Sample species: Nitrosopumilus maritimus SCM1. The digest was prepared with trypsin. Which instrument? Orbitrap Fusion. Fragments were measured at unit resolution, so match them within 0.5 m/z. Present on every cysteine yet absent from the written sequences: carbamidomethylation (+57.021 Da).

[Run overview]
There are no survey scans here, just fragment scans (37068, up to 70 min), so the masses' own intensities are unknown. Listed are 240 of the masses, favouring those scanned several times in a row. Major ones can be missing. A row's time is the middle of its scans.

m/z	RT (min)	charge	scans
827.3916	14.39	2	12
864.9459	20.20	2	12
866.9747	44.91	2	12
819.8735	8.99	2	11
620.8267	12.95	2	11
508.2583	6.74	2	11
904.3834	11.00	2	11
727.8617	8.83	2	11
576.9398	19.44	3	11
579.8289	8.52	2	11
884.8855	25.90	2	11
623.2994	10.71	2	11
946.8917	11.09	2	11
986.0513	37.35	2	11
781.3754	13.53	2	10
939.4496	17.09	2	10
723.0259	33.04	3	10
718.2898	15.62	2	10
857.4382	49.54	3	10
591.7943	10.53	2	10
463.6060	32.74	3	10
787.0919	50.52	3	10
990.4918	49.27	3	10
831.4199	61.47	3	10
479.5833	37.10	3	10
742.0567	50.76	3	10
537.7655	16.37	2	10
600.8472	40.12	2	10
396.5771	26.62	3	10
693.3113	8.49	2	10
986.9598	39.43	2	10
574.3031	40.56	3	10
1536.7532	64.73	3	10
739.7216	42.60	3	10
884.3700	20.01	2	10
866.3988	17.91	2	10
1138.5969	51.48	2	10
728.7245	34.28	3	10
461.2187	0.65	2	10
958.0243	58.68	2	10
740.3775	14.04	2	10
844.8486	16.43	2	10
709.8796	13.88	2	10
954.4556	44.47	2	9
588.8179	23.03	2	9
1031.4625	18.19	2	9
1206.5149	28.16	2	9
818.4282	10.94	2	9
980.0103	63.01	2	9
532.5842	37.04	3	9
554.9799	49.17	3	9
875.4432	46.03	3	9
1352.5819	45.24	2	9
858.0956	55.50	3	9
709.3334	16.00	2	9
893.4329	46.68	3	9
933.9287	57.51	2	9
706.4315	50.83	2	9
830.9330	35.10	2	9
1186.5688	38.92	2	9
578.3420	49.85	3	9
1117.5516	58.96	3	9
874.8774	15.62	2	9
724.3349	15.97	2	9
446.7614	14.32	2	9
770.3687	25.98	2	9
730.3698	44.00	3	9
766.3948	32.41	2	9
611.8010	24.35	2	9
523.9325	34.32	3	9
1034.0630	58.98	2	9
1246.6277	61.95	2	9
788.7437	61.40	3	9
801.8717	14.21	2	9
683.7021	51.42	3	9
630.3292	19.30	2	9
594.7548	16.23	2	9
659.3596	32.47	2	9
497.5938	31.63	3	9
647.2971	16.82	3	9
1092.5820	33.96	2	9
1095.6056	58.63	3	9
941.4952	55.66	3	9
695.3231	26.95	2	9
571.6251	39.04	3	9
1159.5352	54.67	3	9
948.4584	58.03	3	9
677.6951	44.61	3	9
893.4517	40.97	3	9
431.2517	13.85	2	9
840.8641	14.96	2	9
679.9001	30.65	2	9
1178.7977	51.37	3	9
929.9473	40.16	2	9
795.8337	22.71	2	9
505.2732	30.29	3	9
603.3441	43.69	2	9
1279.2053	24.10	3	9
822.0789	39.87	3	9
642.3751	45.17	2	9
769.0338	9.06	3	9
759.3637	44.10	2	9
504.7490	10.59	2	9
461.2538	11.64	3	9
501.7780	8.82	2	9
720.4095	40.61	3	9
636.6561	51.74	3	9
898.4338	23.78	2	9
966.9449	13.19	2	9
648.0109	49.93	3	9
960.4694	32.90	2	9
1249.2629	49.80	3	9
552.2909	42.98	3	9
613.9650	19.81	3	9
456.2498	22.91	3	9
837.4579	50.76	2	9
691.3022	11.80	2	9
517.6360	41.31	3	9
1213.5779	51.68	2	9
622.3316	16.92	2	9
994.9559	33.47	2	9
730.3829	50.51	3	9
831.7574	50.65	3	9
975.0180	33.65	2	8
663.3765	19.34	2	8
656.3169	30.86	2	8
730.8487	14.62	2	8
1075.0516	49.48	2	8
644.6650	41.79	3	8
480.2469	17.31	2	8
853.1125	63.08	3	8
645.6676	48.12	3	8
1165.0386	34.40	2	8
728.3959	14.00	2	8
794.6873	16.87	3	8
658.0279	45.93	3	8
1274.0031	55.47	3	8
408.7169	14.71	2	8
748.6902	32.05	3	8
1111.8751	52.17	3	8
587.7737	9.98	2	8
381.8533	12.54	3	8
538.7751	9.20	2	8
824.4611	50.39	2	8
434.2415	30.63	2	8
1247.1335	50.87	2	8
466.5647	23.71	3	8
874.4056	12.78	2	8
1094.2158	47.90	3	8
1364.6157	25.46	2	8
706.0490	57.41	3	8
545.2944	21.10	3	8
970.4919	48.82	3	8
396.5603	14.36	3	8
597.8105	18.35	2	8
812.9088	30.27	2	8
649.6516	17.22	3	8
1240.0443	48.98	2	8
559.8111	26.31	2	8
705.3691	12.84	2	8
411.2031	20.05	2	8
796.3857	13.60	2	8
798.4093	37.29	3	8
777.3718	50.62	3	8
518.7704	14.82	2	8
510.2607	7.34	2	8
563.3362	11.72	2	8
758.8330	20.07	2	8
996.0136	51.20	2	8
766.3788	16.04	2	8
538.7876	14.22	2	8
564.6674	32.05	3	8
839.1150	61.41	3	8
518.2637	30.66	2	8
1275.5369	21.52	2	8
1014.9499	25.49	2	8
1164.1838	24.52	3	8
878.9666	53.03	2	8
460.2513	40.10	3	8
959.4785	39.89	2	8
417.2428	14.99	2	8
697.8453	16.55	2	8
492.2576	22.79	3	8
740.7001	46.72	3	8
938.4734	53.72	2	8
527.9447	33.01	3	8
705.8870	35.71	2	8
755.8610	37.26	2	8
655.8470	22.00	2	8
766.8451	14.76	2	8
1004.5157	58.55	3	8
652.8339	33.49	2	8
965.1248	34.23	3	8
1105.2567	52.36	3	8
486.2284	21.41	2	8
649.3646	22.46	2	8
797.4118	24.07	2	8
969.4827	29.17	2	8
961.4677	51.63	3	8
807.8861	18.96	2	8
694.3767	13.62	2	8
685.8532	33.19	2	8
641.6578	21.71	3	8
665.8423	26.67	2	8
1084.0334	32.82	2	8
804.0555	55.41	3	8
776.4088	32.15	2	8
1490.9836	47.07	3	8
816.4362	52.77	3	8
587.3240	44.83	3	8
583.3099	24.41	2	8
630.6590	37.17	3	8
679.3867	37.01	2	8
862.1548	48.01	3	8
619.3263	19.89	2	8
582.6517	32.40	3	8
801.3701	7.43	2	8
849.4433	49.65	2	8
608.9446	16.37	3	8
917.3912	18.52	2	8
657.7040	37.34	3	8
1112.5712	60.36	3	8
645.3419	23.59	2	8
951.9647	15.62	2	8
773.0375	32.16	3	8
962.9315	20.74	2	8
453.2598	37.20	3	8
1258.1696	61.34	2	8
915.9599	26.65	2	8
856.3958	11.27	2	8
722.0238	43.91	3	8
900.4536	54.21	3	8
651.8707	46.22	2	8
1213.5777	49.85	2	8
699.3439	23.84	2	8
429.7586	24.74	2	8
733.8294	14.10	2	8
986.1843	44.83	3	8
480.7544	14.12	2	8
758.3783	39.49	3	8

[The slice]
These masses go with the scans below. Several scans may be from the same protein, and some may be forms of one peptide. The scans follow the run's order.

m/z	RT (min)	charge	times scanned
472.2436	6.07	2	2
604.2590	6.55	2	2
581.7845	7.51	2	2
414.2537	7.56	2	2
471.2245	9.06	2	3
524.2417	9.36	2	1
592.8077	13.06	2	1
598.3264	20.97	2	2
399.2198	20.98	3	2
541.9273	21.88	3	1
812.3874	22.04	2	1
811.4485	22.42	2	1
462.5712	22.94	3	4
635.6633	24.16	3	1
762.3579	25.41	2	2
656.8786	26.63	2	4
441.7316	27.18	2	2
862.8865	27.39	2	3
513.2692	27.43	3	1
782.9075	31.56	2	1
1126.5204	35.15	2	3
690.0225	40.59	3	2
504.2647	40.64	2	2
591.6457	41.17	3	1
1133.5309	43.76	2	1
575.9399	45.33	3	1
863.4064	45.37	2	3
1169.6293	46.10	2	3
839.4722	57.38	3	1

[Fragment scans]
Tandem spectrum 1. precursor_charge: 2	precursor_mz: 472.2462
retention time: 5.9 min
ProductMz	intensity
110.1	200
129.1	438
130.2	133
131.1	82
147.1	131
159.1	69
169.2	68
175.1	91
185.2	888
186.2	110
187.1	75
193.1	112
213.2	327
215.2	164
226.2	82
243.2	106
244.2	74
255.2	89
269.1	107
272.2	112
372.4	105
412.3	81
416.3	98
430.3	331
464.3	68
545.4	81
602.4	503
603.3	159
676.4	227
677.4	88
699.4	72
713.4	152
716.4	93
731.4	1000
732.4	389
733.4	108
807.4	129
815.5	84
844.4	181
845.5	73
Proposed peptide: VLEGDGTPR
ID confidence: high, 99%
Interpreted peaks: 175.1 y1+, 272.2 y2+, 430.3 y4+, 545.4 y5+, 602.4 y6+, 731.4 y7+, 844.4 y8+, 213.2 b2+, 255.2 y2-NH3+, 412.3 y4-H2O+, 713.4 y7-H2O+, 185.2 a2+, 603.3 y6+ M+1, 732.4 y7+ M+1, 845.5 y8+ M+1

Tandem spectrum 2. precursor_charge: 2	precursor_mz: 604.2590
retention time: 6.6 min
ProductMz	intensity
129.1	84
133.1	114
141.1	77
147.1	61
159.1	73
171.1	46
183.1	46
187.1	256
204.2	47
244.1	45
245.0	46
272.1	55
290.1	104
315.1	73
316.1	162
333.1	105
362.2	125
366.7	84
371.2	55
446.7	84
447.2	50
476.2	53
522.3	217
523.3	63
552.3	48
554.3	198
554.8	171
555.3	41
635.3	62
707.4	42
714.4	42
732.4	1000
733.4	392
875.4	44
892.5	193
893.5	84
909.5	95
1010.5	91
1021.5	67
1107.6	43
Proposed peptide: ADECPICGTGK
ID confidence: high, 99%
Interpreted peaks: 147.1 y1+, 204.2 y2+, 362.2 y4+, 522.3 y5+, 635.3 y6+, 732.4 y7+, 366.7 y7++, 892.5 y8+, 446.7 y8++, 1021.5 y9+, 187.1 b2+, 316.1 b3+, 476.2 b4+, 129.1 y1-H2O+, 714.4 y7-H2O+, 159.1 a2+, 523.3 y5+ M+1, 733.4 y7+ M+1, 893.5 y8+ M+1

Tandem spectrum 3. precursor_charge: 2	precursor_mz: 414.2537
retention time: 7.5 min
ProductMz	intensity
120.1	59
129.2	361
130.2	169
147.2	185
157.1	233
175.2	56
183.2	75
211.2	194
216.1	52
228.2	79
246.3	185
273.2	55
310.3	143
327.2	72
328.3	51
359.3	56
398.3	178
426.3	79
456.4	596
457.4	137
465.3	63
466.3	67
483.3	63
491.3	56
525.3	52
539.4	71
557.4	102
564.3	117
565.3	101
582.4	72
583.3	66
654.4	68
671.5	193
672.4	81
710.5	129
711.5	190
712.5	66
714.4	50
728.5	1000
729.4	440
Proposed peptide: VGNTPLVK
ID confidence: high, 99%
Interpreted peaks: 147.2 y1+, 246.3 y2+, 359.3 y3+, 456.4 y4+, 557.4 y5+, 671.5 y6+, 728.5 y7+, 157.1 b2+, 582.4 b6+, 228.2 y2-H2O+, 539.4 y5-H2O+, 654.4 y6-NH3+, 710.5 y7-H2O+, 711.5 y7-NH3+, 564.3 b6-H2O+, 129.2 a2+, 457.4 y4+ M+1, 672.4 y6+ M+1, 712.5 y7-NH3+ M+1, 729.4 y7+ M+1

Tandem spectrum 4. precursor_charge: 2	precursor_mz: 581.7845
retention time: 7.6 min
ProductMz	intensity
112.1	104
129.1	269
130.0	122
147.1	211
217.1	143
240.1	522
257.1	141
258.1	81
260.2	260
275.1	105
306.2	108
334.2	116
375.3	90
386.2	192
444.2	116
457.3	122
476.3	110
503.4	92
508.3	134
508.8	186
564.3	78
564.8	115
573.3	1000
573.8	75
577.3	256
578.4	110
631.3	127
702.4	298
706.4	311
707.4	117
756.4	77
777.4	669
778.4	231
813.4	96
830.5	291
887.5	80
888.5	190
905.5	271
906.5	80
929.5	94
Proposed peptide: (+42.01)-SQQAETTDIK
ID confidence: high, 99%
Interpreted peaks: 147.1 y1+, 260.2 y2+, 375.3 y3+, 476.3 y4+, 577.3 y5+, 706.4 y6+, 777.4 y7+, 905.5 y8+, 258.1 b2+, 386.2 b3+, 457.3 b4+, 129.1 y1-H2O+, 887.5 y8-H2O+, 888.5 y8-NH3+, 240.1 b2-H2O+, 578.4 y5+ M+1, 707.4 y6+ M+1, 778.4 y7+ M+1, 906.5 y8+ M+1

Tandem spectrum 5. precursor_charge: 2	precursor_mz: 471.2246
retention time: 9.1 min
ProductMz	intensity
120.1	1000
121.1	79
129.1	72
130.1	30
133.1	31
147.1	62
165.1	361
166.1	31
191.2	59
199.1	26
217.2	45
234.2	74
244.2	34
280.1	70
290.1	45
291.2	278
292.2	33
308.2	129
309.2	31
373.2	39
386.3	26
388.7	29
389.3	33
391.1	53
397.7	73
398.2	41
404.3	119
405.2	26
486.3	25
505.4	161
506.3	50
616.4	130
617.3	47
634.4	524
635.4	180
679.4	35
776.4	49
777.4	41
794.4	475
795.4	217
Proposed peptide: FCETLGSK
ID confidence: high, 99%
Interpreted peaks: 147.1 y1+, 234.2 y2+, 291.2 y3+, 404.3 y4+, 505.4 y5+, 634.4 y6+, 794.4 y7+, 397.7 y7++, 308.2 b2+, 795.4 b7+, 129.1 y1-H2O+, 217.2 y2-NH3+, 386.3 y4-H2O+, 616.4 y6-H2O+, 776.4 y7-H2O+, 290.1 b2-H2O+, 280.1 a2+, 405.2 y4+ M+1, 506.3 y5+ M+1, 635.4 y6+ M+1

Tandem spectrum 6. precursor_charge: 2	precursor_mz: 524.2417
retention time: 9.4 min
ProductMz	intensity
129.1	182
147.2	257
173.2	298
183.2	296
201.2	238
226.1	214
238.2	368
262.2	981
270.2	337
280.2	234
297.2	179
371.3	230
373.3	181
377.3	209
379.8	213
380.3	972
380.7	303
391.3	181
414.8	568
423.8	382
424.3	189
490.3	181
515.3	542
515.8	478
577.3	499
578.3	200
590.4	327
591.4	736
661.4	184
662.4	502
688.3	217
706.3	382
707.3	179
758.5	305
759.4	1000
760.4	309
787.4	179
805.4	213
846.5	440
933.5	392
Proposed peptide: QNVEWEDK
ID confidence: high, 98%
Interpreted peaks: 147.2 y1+, 262.2 y2+, 391.3 y3+, 577.3 y4+, 706.3 y5+, 805.4 y6+, 129.1 y1-H2O+, 373.3 y3-H2O+, 280.2 y4-H2O++, 688.3 y5-H2O+, 787.4 y6-H2O+, 226.1 b2-NH3+, 515.3 prec-H2O++, 578.3 y4+ M+1, 707.3 y5+ M+1

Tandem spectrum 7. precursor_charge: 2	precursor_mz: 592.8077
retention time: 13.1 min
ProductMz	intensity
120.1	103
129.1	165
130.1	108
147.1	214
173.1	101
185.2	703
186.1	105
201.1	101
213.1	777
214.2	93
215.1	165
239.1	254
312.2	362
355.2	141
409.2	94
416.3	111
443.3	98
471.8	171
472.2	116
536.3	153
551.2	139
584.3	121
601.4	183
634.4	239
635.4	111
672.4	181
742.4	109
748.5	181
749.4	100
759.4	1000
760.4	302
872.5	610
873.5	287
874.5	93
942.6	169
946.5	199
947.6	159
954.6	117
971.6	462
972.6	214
Proposed peptide: LEGHNPFGSVK
ID confidence: high, 99%
Interpreted peaks: 147.1 y1+, 634.4 y6+, 748.5 y7+, 443.3 y8++, 942.6 y9+, 471.8 y9++, 536.3 y10++, 551.2 b5+, 129.1 y1-H2O+, 215.1 a2+, 409.2 a4+, 120.1 imm(F), 635.4 y6+ M+1, 749.4 y7+ M+1

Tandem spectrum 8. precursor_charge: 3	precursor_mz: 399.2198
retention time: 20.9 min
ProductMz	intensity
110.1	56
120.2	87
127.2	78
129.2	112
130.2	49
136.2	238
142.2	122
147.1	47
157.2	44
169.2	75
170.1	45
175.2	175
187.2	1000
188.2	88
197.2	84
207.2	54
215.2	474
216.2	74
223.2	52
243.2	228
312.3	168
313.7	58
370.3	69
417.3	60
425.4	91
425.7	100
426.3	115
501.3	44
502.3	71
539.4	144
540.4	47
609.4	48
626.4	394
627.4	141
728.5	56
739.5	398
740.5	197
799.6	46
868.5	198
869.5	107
Proposed peptide: DVIELSNLHR
ID confidence: high, 99%
Interpreted peaks: 175.2 y1+, 312.3 y2+, 425.4 y3+, 539.4 y4+, 626.4 y5+, 313.7 y5++, 739.5 y6+, 370.3 y6++, 868.5 y7+, 215.2 b2+, 609.4 y5-NH3+, 197.2 b2-H2O+, 502.3 b9-H2O++, 187.2 a2+, 110.1 imm(H), 540.4 y4+ M+1, 627.4 y5+ M+1, 740.5 y6+ M+1, 869.5 y7+ M+1

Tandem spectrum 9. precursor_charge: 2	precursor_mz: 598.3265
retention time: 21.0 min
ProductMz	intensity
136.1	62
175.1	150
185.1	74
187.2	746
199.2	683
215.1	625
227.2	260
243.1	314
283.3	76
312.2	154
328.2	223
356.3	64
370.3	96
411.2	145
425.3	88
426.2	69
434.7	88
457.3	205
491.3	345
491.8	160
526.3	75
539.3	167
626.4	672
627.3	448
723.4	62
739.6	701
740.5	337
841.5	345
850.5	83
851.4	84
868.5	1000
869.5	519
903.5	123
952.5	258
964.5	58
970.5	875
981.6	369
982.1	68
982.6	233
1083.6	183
The same neutral mass as scan 8, at another charge and at about the same time. Recurring here: that scan's y1+, y2+, y3+, y4+, y5+, y6+, y6++ and y7+.
Proposed peptide: DVIELSNLHR
ID confidence: high, 99%
Interpreted peaks: 175.1 y1+, 312.2 y2+, 425.3 y3+, 539.3 y4+, 626.4 y5+, 739.6 y6+, 370.3 y6++, 868.5 y7+, 434.7 y7++, 981.6 y8+, 491.3 y8++, 215.1 b2+, 328.2 b3+, 457.3 b4+, 850.5 y7-H2O+, 851.4 y7-NH3+, 964.5 y8-NH3+, 187.2 a2+, 740.5 y6+ M+1, 869.5 y7+ M+1

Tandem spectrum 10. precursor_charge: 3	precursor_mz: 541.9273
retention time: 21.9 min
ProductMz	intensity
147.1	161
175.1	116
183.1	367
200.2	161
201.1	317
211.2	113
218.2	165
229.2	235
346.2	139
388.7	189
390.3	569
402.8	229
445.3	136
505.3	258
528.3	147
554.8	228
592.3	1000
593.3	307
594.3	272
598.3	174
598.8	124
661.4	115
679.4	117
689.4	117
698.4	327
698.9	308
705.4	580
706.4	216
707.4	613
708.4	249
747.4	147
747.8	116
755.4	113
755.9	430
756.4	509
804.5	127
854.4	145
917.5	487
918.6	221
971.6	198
Proposed peptide: LDSLSHDNVDYFAK
ID confidence: high, 99%
Interpreted peaks: 147.1 y1+, 218.2 y2+, 183.1 y3++, 528.3 y4+, 971.6 y8+, 554.8 y9++, 598.3 y10++, 698.4 y12++, 755.9 y13++, 229.2 b2+, 200.2 y2-H2O+, 689.4 y12-H2O++, 211.2 b2-H2O+, 201.1 a2+

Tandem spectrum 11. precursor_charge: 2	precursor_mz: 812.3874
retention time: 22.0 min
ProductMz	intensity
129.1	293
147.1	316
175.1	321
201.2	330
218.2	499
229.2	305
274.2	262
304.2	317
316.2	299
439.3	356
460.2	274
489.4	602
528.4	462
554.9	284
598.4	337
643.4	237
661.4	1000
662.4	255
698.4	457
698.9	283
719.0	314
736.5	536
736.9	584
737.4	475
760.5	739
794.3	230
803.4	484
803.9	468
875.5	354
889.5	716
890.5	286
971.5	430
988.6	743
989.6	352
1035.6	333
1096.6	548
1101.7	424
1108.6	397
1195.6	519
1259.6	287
The same neutral mass as scan 10, at another charge and at about the same time. Shared peaks include scan 10's b2+, y1+, y2+, y4+, y8+, y9++, y10++ and y12++.
Proposed peptide: LDSLSHDNVDYFAK
ID confidence: high, 99%
Interpreted peaks: 147.1 y1+, 218.2 y2+, 528.4 y4+, 643.4 y5+, 971.5 y8+, 1108.6 y9+, 554.9 y9++, 1195.6 y10+, 598.4 y10++, 698.4 y12++, 229.2 b2+, 316.2 b3+, 1096.6 b10+, 1259.6 b11+, 129.1 y1-H2O+, 201.2 a2+, 803.4 prec-H2O++

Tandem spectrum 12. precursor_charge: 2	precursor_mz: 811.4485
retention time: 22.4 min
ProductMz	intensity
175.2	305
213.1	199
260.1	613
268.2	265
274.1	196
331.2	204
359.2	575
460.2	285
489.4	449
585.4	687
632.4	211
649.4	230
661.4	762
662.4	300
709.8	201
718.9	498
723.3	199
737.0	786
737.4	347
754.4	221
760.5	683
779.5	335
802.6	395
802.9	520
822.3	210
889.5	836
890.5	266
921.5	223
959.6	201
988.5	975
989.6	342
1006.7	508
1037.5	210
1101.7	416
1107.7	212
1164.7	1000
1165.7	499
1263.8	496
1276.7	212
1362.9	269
Proposed peptide: VCVVGTGGLGHPIISR
ID confidence: high, 99%
Interpreted peaks: 175.2 y1+, 585.4 y5+, 779.5 y7+, 1006.7 y10+, 1107.7 y11+, 1164.7 y12+, 1263.8 y13+, 632.4 y13++, 1362.9 y14+, 260.1 b2+, 359.2 b3+, 1037.5 b11+, 331.2 a3+, 802.6 prec-H2O++, 1165.7 y12+ M+1

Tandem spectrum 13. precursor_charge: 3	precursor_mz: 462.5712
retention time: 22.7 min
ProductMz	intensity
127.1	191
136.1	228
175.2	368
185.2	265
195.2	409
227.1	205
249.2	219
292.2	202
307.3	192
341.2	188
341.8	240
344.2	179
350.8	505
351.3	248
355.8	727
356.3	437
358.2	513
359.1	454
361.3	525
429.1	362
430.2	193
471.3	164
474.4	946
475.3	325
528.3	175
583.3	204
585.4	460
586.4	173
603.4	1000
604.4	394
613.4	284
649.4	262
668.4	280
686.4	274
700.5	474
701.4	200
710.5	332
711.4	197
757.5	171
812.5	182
Proposed peptide: GHYIGTGPEIWR
ID confidence: high, 99%
Interpreted peaks: 175.2 y1+, 361.3 y2+, 474.4 y3+, 603.4 y4+, 700.5 y5+, 350.8 y5++, 757.5 y6+, 195.2 b2+, 358.2 b3+, 471.3 b4+, 528.3 b5+, 686.4 b7+, 668.4 b7-H2O+, 136.1 imm(Y), 475.3 y3+ M+1, 604.4 y4+ M+1, 701.4 y5+ M+1

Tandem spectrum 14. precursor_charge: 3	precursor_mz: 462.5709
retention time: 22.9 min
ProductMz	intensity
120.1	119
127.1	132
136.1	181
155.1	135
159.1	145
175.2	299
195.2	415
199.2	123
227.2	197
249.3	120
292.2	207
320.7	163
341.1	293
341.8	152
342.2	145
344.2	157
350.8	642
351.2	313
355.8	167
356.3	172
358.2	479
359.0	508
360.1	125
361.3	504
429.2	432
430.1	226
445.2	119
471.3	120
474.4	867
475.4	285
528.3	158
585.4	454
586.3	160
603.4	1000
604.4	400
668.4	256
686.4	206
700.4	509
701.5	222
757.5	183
Same precursor as scan 13 and at about the same time. The peaks in common include that scan's b7+, y1+, y2+, y3+, y4+, y5+, y5++ and y6+.
Proposed peptide: GHYIGTGPEIWR
ID confidence: high, 99%
Interpreted peaks: 175.2 y1+, 361.3 y2+, 474.4 y3+, 603.4 y4+, 700.4 y5+, 350.8 y5++, 757.5 y6+, 195.2 b2+, 358.2 b3+, 471.3 b4+, 528.3 b5+, 686.4 b7+, 585.4 y4-H2O+, 668.4 b7-H2O+, 136.1 imm(Y), 159.1 imm(W), 475.4 y3+ M+1, 604.4 y4+ M+1, 701.5 y5+ M+1

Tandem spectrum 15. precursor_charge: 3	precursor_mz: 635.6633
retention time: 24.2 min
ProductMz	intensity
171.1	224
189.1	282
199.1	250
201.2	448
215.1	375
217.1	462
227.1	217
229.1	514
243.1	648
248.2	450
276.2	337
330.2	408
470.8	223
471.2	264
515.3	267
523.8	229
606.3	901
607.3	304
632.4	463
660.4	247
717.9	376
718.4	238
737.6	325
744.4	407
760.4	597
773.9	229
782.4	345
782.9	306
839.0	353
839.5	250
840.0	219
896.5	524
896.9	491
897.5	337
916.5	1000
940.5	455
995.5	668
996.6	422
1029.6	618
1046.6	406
Proposed peptide: IDLEGNVHVTHVIDDTK
ID confidence: fairly high, 90%
Interpreted peaks: 248.2 y2+, 632.4 y11++, 717.9 y13++, 782.4 y14++, 839.0 y15++, 896.5 y16++, 229.1 b2+, 471.2 b4+, 515.3 b14+++, 201.2 a2+

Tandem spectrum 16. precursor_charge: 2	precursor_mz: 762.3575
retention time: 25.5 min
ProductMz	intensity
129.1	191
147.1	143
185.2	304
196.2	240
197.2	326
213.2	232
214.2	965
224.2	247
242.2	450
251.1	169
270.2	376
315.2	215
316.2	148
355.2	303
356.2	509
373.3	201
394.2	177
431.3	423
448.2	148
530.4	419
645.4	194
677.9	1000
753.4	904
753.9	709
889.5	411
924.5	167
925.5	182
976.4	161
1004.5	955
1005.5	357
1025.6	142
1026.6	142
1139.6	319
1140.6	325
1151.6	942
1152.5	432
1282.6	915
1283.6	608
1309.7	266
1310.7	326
Proposed peptide: QIMFDEDDVGQVK
ID confidence: high, 99%
Interpreted peaks: 147.1 y1+, 431.3 y4+, 530.4 y5+, 645.4 y6+, 889.5 y8+, 1004.5 y9+, 1151.6 y10+, 1282.6 y11+, 242.2 b2+, 373.3 b3+, 129.1 y1-H2O+, 224.2 b2-H2O+, 355.2 b3-H2O+, 976.4 b8-H2O+, 214.2 a2+, 356.2 b3-NH3+ or y3-H2O+, 753.4 prec-H2O++, 1005.5 y9+ M+1, 1152.5 y10+ M+1, 1283.6 y11+ M+1

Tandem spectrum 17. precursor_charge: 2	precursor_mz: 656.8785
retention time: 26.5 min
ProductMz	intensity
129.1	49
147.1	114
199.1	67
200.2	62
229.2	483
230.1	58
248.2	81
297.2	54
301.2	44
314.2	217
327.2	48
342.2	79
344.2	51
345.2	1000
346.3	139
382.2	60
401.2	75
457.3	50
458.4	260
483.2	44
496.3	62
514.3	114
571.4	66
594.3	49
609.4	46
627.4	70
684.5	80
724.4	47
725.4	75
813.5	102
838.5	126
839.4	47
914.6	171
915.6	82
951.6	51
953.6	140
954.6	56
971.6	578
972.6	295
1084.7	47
Proposed peptide: GGNLGTEIIIPTK
ID confidence: high, 99%
Interpreted peaks: 147.1 y1+, 248.2 y2+, 345.2 y3+, 458.4 y4+, 571.4 y5+, 684.5 y6+, 813.5 y7+, 914.6 y8+, 971.6 y9+, 1084.7 y10+, 229.2 b3+, 342.2 b4+, 129.1 y1-H2O+, 327.2 y3-H2O+, 953.6 y9-H2O+, 382.2 b5-NH3+, 483.2 b6-NH3+, 724.4 b8-H2O+, 725.4 b8-NH3+, 838.5 b9-NH3+, 951.6 b10-NH3+, 314.2 a4+, 839.4 b9-NH3+ M+1, 915.6 y8+ M+1, 972.6 y9+ M+1

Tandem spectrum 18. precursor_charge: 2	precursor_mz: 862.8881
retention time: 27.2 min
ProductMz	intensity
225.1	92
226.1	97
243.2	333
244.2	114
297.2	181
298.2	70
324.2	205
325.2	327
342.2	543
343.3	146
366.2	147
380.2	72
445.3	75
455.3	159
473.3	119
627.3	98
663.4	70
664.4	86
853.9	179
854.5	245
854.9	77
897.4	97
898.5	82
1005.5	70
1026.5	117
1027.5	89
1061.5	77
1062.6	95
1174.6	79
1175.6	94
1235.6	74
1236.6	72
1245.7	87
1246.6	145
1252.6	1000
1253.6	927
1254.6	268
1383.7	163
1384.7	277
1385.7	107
Proposed peptide: QNVMPEESFENCLK
ID confidence: fairly high, 90%
Interpreted peaks: 663.4 y5+, 897.4 y7+, 1026.5 y8+, 1252.6 y10+, 1383.7 y11+, 243.2 b2+, 342.2 b3+, 473.3 b4+, 1062.6 b9+, 1235.6 y10-NH3+, 225.1 b2-H2O+, 226.1 b2-NH3+, 324.2 b3-H2O+, 325.2 b3-NH3+, 455.3 b4-H2O+, 1174.6 b10-NH3+, 445.3 a4+, 853.9 prec-H2O++, 1027.5 y8+ M+1, 1236.6 y10-NH3+ M+1, 1253.6 y10+ M+1

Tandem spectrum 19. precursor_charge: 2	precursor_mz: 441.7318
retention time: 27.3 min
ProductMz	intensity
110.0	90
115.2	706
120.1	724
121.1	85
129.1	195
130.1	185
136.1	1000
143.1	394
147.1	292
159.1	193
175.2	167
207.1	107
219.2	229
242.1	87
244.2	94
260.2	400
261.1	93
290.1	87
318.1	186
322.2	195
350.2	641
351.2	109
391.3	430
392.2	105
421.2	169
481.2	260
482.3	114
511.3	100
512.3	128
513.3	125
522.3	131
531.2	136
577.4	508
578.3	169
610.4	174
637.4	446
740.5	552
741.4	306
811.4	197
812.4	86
Proposed peptide: AAYWMIK
ID confidence: high, 99%
Interpreted peaks: 147.1 y1+, 260.2 y2+, 391.3 y3+, 577.4 y4+, 740.5 y5+, 811.4 y6+, 143.1 b2+, 129.1 y1-H2O+, 242.1 y2-H2O+, 115.2 a2+, 136.1 imm(Y), 159.1 imm(W), 392.2 y3+ M+1, 578.3 y4+ M+1, 741.4 y5+ M+1, 812.4 y6+ M+1

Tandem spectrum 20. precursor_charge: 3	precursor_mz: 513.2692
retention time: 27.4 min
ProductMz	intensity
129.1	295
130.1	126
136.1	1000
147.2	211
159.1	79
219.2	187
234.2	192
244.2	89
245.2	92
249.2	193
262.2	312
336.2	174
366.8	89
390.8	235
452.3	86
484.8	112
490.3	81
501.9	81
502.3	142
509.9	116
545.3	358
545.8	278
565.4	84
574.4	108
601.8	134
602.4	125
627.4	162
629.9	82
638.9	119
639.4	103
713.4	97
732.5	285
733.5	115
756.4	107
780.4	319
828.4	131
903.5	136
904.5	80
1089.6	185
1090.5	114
Proposed peptide: NFEESAKPDLFLK
ID confidence: high, 99%
Interpreted peaks: 147.2 y1+, 732.5 y6+, 366.8 y6++, 574.4 y10++, 638.9 y11++, 262.2 b2+, 903.5 b8+, 452.3 b8++, 129.1 y1-H2O+, 565.4 y10-H2O++, 629.9 y11-H2O++, 244.2 b2-H2O+, 245.2 b2-NH3+, 234.2 a2+, 502.3 b4-H2O+ or y4-H2O+, 509.9 b9++ or y9++, 733.5 y6+ M+1, 904.5 b8+ M+1

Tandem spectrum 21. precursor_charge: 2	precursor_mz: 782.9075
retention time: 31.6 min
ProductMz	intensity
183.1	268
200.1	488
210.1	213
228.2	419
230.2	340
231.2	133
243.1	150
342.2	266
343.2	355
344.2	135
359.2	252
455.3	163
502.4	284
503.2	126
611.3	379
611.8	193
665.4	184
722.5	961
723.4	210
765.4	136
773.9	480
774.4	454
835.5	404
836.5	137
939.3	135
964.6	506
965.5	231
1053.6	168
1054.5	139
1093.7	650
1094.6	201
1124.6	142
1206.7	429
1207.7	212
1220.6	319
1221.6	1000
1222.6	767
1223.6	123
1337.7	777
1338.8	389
Proposed peptide: QVMLEEIGYGGQLK
ID confidence: high, 99%
Interpreted peaks: 502.4 y5+, 665.4 y6+, 722.5 y7+, 835.5 y8+, 964.6 y9+, 1093.7 y10+, 1206.7 y11+, 1337.7 y12+, 228.2 b2+, 359.2 b3+, 210.1 b2-H2O+, 342.2 b3-NH3+, 455.3 b4-NH3+, 200.1 a2+, 773.9 prec-H2O++, 503.2 y5+ M+1, 723.4 y7+ M+1, 836.5 y8+ M+1, 965.5 y9+ M+1, 1094.6 y10+ M+1, 1207.7 y11+ M+1, 1338.8 y12+ M+1

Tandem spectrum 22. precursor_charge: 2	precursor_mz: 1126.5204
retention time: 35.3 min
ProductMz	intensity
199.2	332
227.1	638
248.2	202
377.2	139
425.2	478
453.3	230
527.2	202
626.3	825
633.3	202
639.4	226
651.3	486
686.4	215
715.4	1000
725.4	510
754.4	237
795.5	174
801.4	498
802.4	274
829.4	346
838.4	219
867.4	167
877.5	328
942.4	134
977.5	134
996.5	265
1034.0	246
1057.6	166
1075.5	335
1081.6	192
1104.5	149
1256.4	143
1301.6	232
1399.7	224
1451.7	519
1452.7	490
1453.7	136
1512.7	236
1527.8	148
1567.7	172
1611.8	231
Proposed peptide: GELKEEDPMNIEIDDFETK
ID confidence: fairly high, 90%
Interpreted peaks: 248.2 y2+, 377.2 y3+, 639.4 y5+, 754.4 y6+, 867.4 y7+, 996.5 y8+, 1451.7 y12+, 686.4 b6+, 801.4 b7+, 802.4 b7+ M+1, 1452.7 y12+ M+1

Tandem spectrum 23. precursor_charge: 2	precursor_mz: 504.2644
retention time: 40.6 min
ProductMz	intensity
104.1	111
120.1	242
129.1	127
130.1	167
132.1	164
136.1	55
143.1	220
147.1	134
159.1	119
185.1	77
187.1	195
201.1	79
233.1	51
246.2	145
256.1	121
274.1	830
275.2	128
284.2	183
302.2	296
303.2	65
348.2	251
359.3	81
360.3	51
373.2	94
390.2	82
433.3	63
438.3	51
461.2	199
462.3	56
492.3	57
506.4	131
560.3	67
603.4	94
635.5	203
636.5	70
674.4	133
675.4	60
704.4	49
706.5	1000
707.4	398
Proposed peptide: DWAEFLVK
ID confidence: high, 99%
Interpreted peaks: 147.1 y1+, 246.2 y2+, 359.3 y3+, 506.4 y4+, 635.5 y5+, 706.5 y6+, 302.2 b2+, 373.2 b3+, 129.1 y1-H2O+, 130.1 y1-NH3+, 284.2 b2-H2O+, 274.1 a2+, 120.1 imm(F), 159.1 imm(W), 636.5 y5+ M+1, 707.4 y6+ M+1

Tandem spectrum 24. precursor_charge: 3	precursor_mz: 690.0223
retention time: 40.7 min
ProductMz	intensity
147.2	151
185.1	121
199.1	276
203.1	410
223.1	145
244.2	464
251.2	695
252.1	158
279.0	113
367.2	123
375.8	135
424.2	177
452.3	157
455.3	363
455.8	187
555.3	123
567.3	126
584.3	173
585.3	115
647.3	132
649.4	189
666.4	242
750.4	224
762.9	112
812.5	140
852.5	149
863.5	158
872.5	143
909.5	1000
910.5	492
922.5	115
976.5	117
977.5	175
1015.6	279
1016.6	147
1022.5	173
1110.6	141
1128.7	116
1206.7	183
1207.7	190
Proposed peptide: FMPGTLTNPSLPYYIEPK
ID confidence: high, 99%
Interpreted peaks: 147.2 y1+, 244.2 y2+, 649.4 y5+, 812.5 y6+, 909.5 y7+, 455.3 y7++, 1022.5 y8+, 555.3 y9++, 1206.7 y10+, 279.0 b2+, 647.3 b6+, 251.2 a2+, 910.5 y7+ M+1

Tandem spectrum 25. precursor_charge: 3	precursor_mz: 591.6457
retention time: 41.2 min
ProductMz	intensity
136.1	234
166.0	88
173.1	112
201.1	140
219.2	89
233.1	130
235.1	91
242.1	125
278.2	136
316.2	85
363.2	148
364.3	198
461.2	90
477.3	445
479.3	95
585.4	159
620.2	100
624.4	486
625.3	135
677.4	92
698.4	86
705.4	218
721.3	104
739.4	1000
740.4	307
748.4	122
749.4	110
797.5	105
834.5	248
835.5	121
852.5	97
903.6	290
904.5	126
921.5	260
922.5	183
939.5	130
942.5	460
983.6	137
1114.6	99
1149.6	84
Proposed peptide: ILHIDLESLDFNSTR
ID confidence: high, 99%
Interpreted peaks: 363.2 y3+, 477.3 y4+, 624.4 y5+, 739.4 y6+, 852.5 y7+, 939.5 y8+, 364.3 b3+, 834.5 b7+, 921.5 b8+, 1149.6 b10+, 721.3 y6-H2O+, 677.4 a6+, 461.2 b8++ or y8-H2O++, 705.4 b6+ or y12++, 625.3 y5+ M+1, 740.4 y6+ M+1, 835.5 b7+ M+1, 922.5 b8+ M+1

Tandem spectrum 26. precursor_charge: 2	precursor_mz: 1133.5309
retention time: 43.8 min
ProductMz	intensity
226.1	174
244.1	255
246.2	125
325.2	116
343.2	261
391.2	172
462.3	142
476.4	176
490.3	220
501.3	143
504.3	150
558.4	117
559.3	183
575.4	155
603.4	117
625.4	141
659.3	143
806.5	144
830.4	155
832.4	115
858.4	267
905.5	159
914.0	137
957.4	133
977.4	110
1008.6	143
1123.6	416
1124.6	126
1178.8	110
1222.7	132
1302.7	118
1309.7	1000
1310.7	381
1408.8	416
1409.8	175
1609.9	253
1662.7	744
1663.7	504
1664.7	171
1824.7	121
Proposed peptide: ENVVDDWVSVDNDEAFSVVK
ID confidence: fairly high, 90%
Interpreted peaks: 246.2 y2+, 1008.6 y9+, 1123.6 y10+, 1222.7 y11+, 1309.7 y12+, 1408.8 y13+, 1824.7 y16+, 244.1 b2+, 343.2 b3+, 858.4 b7+, 957.4 b8+, 226.1 b2-H2O+, 325.2 b3-H2O+, 830.4 a7+, 1310.7 y12+ M+1, 1409.8 y13+ M+1

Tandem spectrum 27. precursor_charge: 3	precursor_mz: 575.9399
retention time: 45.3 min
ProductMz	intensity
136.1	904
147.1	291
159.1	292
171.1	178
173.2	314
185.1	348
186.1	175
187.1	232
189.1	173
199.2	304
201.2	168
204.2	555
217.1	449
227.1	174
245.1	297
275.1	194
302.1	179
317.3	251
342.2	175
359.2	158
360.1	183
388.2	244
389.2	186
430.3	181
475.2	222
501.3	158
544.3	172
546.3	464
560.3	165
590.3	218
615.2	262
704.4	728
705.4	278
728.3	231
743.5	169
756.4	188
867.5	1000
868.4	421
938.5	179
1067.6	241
Proposed peptide: DEDDAISLYNCLLGK
ID confidence: high, 99%
Interpreted peaks: 147.1 y1+, 204.2 y2+, 317.3 y3+, 159.1 y3++, 430.3 y4+, 590.3 y5+, 704.4 y6+, 867.5 y7+, 1067.6 y9+, 245.1 b2+, 360.1 b3+, 475.2 b4+, 546.3 b5+, 187.1 y2-NH3+, 227.1 b2-H2O+, 342.2 b3-H2O+, 728.3 b7-H2O+, 217.1 a2+, 136.1 imm(Y), 868.4 y7+ M+1

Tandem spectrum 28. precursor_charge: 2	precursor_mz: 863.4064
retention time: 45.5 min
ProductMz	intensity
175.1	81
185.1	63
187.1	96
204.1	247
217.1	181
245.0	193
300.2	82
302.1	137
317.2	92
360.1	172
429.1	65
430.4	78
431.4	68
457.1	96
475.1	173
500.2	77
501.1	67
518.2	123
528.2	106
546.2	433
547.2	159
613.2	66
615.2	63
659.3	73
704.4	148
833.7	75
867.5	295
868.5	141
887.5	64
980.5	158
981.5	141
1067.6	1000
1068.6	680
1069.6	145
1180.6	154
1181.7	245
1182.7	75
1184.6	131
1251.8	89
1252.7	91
The same neutral mass as scan 27, in a different charge state and at about the same time. Shared peaks include that scan's b4+, b5+, y2+, y3+, y4+, y6+, y7+ and y9+.
Proposed peptide: DEDDAISLYNCLLGK
ID confidence: high, 99%
Interpreted peaks: 204.1 y2+, 317.2 y3+, 430.4 y4+, 704.4 y6+, 867.5 y7+, 980.5 y8+, 1067.6 y9+, 1180.6 y10+, 1251.8 y11+, 245.0 b2+, 360.1 b3+, 475.1 b4+, 546.2 b5+, 659.3 b6+, 187.1 y2-NH3+, 300.2 y3-NH3+, 457.1 b4-H2O+, 528.2 b5-H2O+, 217.1 a2+, 518.2 a5+, 547.2 b5+ M+1, 868.5 y7+ M+1, 1068.6 y9+ M+1

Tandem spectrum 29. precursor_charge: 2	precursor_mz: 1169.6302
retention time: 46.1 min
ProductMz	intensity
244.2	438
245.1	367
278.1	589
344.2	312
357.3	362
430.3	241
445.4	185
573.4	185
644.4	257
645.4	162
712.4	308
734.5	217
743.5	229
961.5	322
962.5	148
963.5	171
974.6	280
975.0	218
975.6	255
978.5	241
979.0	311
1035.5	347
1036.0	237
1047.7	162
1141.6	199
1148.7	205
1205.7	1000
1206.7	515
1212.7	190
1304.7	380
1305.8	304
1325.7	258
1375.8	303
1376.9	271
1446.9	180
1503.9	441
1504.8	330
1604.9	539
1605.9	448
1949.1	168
Proposed peptide: YNIPFVTGAAVGTSGQAFTVLPK
ID confidence: high, 99%
Interpreted peaks: 244.2 y2+, 357.3 y3+, 1047.7 y10+, 1148.7 y11+, 1205.7 y12+, 1304.7 y13+, 1375.8 y14+, 1446.9 y15+, 1503.9 y16+, 1604.9 y17+, 974.6 y20++, 278.1 b2+, 734.5 b6+, 963.5 b9+, 743.5 y16-H2O++, 1206.7 y12+ M+1, 1305.8 y13+ M+1, 1376.9 y14+ M+1, 1504.8 y16+ M+1, 1605.9 y17+ M+1

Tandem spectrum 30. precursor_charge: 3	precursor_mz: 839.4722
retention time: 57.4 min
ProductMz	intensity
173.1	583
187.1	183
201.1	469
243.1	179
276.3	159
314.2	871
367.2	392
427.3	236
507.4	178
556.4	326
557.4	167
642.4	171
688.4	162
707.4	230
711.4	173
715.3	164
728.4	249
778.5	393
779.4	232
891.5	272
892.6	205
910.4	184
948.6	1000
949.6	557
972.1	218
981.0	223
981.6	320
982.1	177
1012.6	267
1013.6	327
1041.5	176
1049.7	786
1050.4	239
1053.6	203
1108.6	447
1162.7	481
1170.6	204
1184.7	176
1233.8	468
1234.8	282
Proposed peptide: SIIIEPTSGNTGIALTGIANLLGYK
ID confidence: high, 99%
Interpreted peaks: 367.2 y3+, 707.4 y6+, 778.5 y7+, 891.5 y8+, 948.6 y9+, 1049.7 y10+, 1162.7 y11+, 1233.8 y12+, 981.0 y20++, 201.1 b2+, 314.2 b3+, 427.3 b4+, 556.4 b5+, 1012.6 b10+, 1170.6 b12+, 642.4 b13++, 972.1 y20-H2O++, 173.1 a2+, 779.4 y7+ M+1, 949.6 y9+ M+1, 1234.8 y12+ M+1

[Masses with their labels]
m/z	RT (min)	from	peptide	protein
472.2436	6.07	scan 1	VLEGDGTPR	UBA/THIF-type NAD/FAD binding protein (A9A4Z0)
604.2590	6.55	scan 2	ADECPICGTGK	UBA/THIF-type NAD/FAD binding protein (A9A4Z0)
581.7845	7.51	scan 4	(+42.01)-SQQAETTDIK	rps2
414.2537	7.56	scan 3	VGNTPLVK	Pyridoxal-5'-phosphate-dependent protein beta subunit (A9A477)
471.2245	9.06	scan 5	FCETLGSK	rps2
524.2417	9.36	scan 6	QNVEWEDK	Uncharacterized protein (A9A2W0)
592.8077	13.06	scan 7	LEGHNPFGSVK	Pyridoxal-5'-phosphate-dependent protein beta subunit (A9A477)
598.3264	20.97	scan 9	DVIELSNLHR	UBA/THIF-type NAD/FAD binding protein (A9A4Z0)
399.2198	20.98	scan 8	DVIELSNLHR	UBA/THIF-type NAD/FAD binding protein (A9A4Z0)
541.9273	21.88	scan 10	LDSLSHDNVDYFAK	Pyridoxal-5'-phosphate-dependent protein beta subunit (A9A477)
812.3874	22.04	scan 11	LDSLSHDNVDYFAK	Pyridoxal-5'-phosphate-dependent protein beta subunit (A9A477)
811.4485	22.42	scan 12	VCVVGTGGLGHPIISR	UBA/THIF-type NAD/FAD binding protein (A9A4Z0)
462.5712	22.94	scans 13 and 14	GHYIGTGPEIWR	Pyridoxal-5'-phosphate-dependent protein beta subunit (A9A477)
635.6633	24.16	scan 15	IDLEGNVHVTHVIDDTK	Uncharacterized protein (A9A2W0)
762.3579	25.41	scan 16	QIMFDEDDVGQVK	UBA/THIF-type NAD/FAD binding protein (A9A4Z0)
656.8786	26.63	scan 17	GGNLGTEIIIPTK	pyrH
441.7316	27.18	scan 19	AAYWMIK	Pyridoxal-5'-phosphate-dependent protein beta subunit (A9A477)
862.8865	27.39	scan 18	QNVMPEESFENCLK	Pyridoxal-5'-phosphate-dependent protein beta subunit (A9A477)
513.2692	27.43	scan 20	NFEESAKPDLFLK	Pyridoxal-5'-phosphate-dependent protein beta subunit (A9A477)
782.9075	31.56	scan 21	QVMLEEIGYGGQLK	UBA/THIF-type NAD/FAD binding protein (A9A4Z0)
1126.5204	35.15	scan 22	GELKEEDPMNIEIDDFETK	rps2
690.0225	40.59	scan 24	FMPGTLTNPSLPYYIEPK	rps2
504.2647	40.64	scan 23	DWAEFLVK	pyrH
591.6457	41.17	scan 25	ILHIDLESLDFNSTR	UBA/THIF-type NAD/FAD binding protein (A9A4Z0)
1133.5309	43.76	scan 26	ENVVDDWVSVDNDEAFSVVK	Pyridoxal-5'-phosphate-dependent protein beta subunit (A9A477)
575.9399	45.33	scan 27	DEDDAISLYNCLLGK	UBA/THIF-type NAD/FAD binding protein (A9A4Z0)
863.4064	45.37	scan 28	DEDDAISLYNCLLGK	UBA/THIF-type NAD/FAD binding protein (A9A4Z0)
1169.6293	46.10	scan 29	YNIPFVTGAAVGTSGQAFTVLPK	UBA/THIF-type NAD/FAD binding protein (A9A4Z0)
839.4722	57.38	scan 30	SIIIEPTSGNTGIALTGIANLLGYK	Pyridoxal-5'-phosphate-dependent protein beta subunit (A9A477)

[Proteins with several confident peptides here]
- Scans 1, 2, 8, 9, 12, 16, 21, 25, 27, 28 and 29: 9 peptides of UBA/THIF-type NAD/FAD binding protein (Nmar_1548, A9A4Z0). These scans cover residues 47-55, 107-120, 126-141, 156-178, 237-259, 315-329, 333-343 and 425-439 of its 443 residues.
- Scans 3, 7, 10, 11, 13, 14, 18, 19, 20, 26 and 30: 9 peptides of Pyridoxal-5'-phosphate-dependent protein beta subunit (Nmar_0670, A9A477). These scans cover residues 13-45, 48-54, 67-91, 162-173, 224-236, 238-257 and 307-320 of its 330 residues.
- Scans 4, 5, 22 and 24: 4 peptides of Small ribosomal subunit protein uS2 (rps2, A9A428). These scans cover residues 2-11, 85-92, 98-115 and 182-200 of its 207 residues.
- Scans 6 and 15: 2 peptides of Uncharacterized protein (Nmar_1741, A9A2W0). These scans cover residues 40-56 and 174-181 of its 298 residues.
- Scans 17 and 23: 2 peptides of Uridylate kinase (pyrH, A9A2S4). These scans cover residues 24-31 and 215-227 of its 227 residues.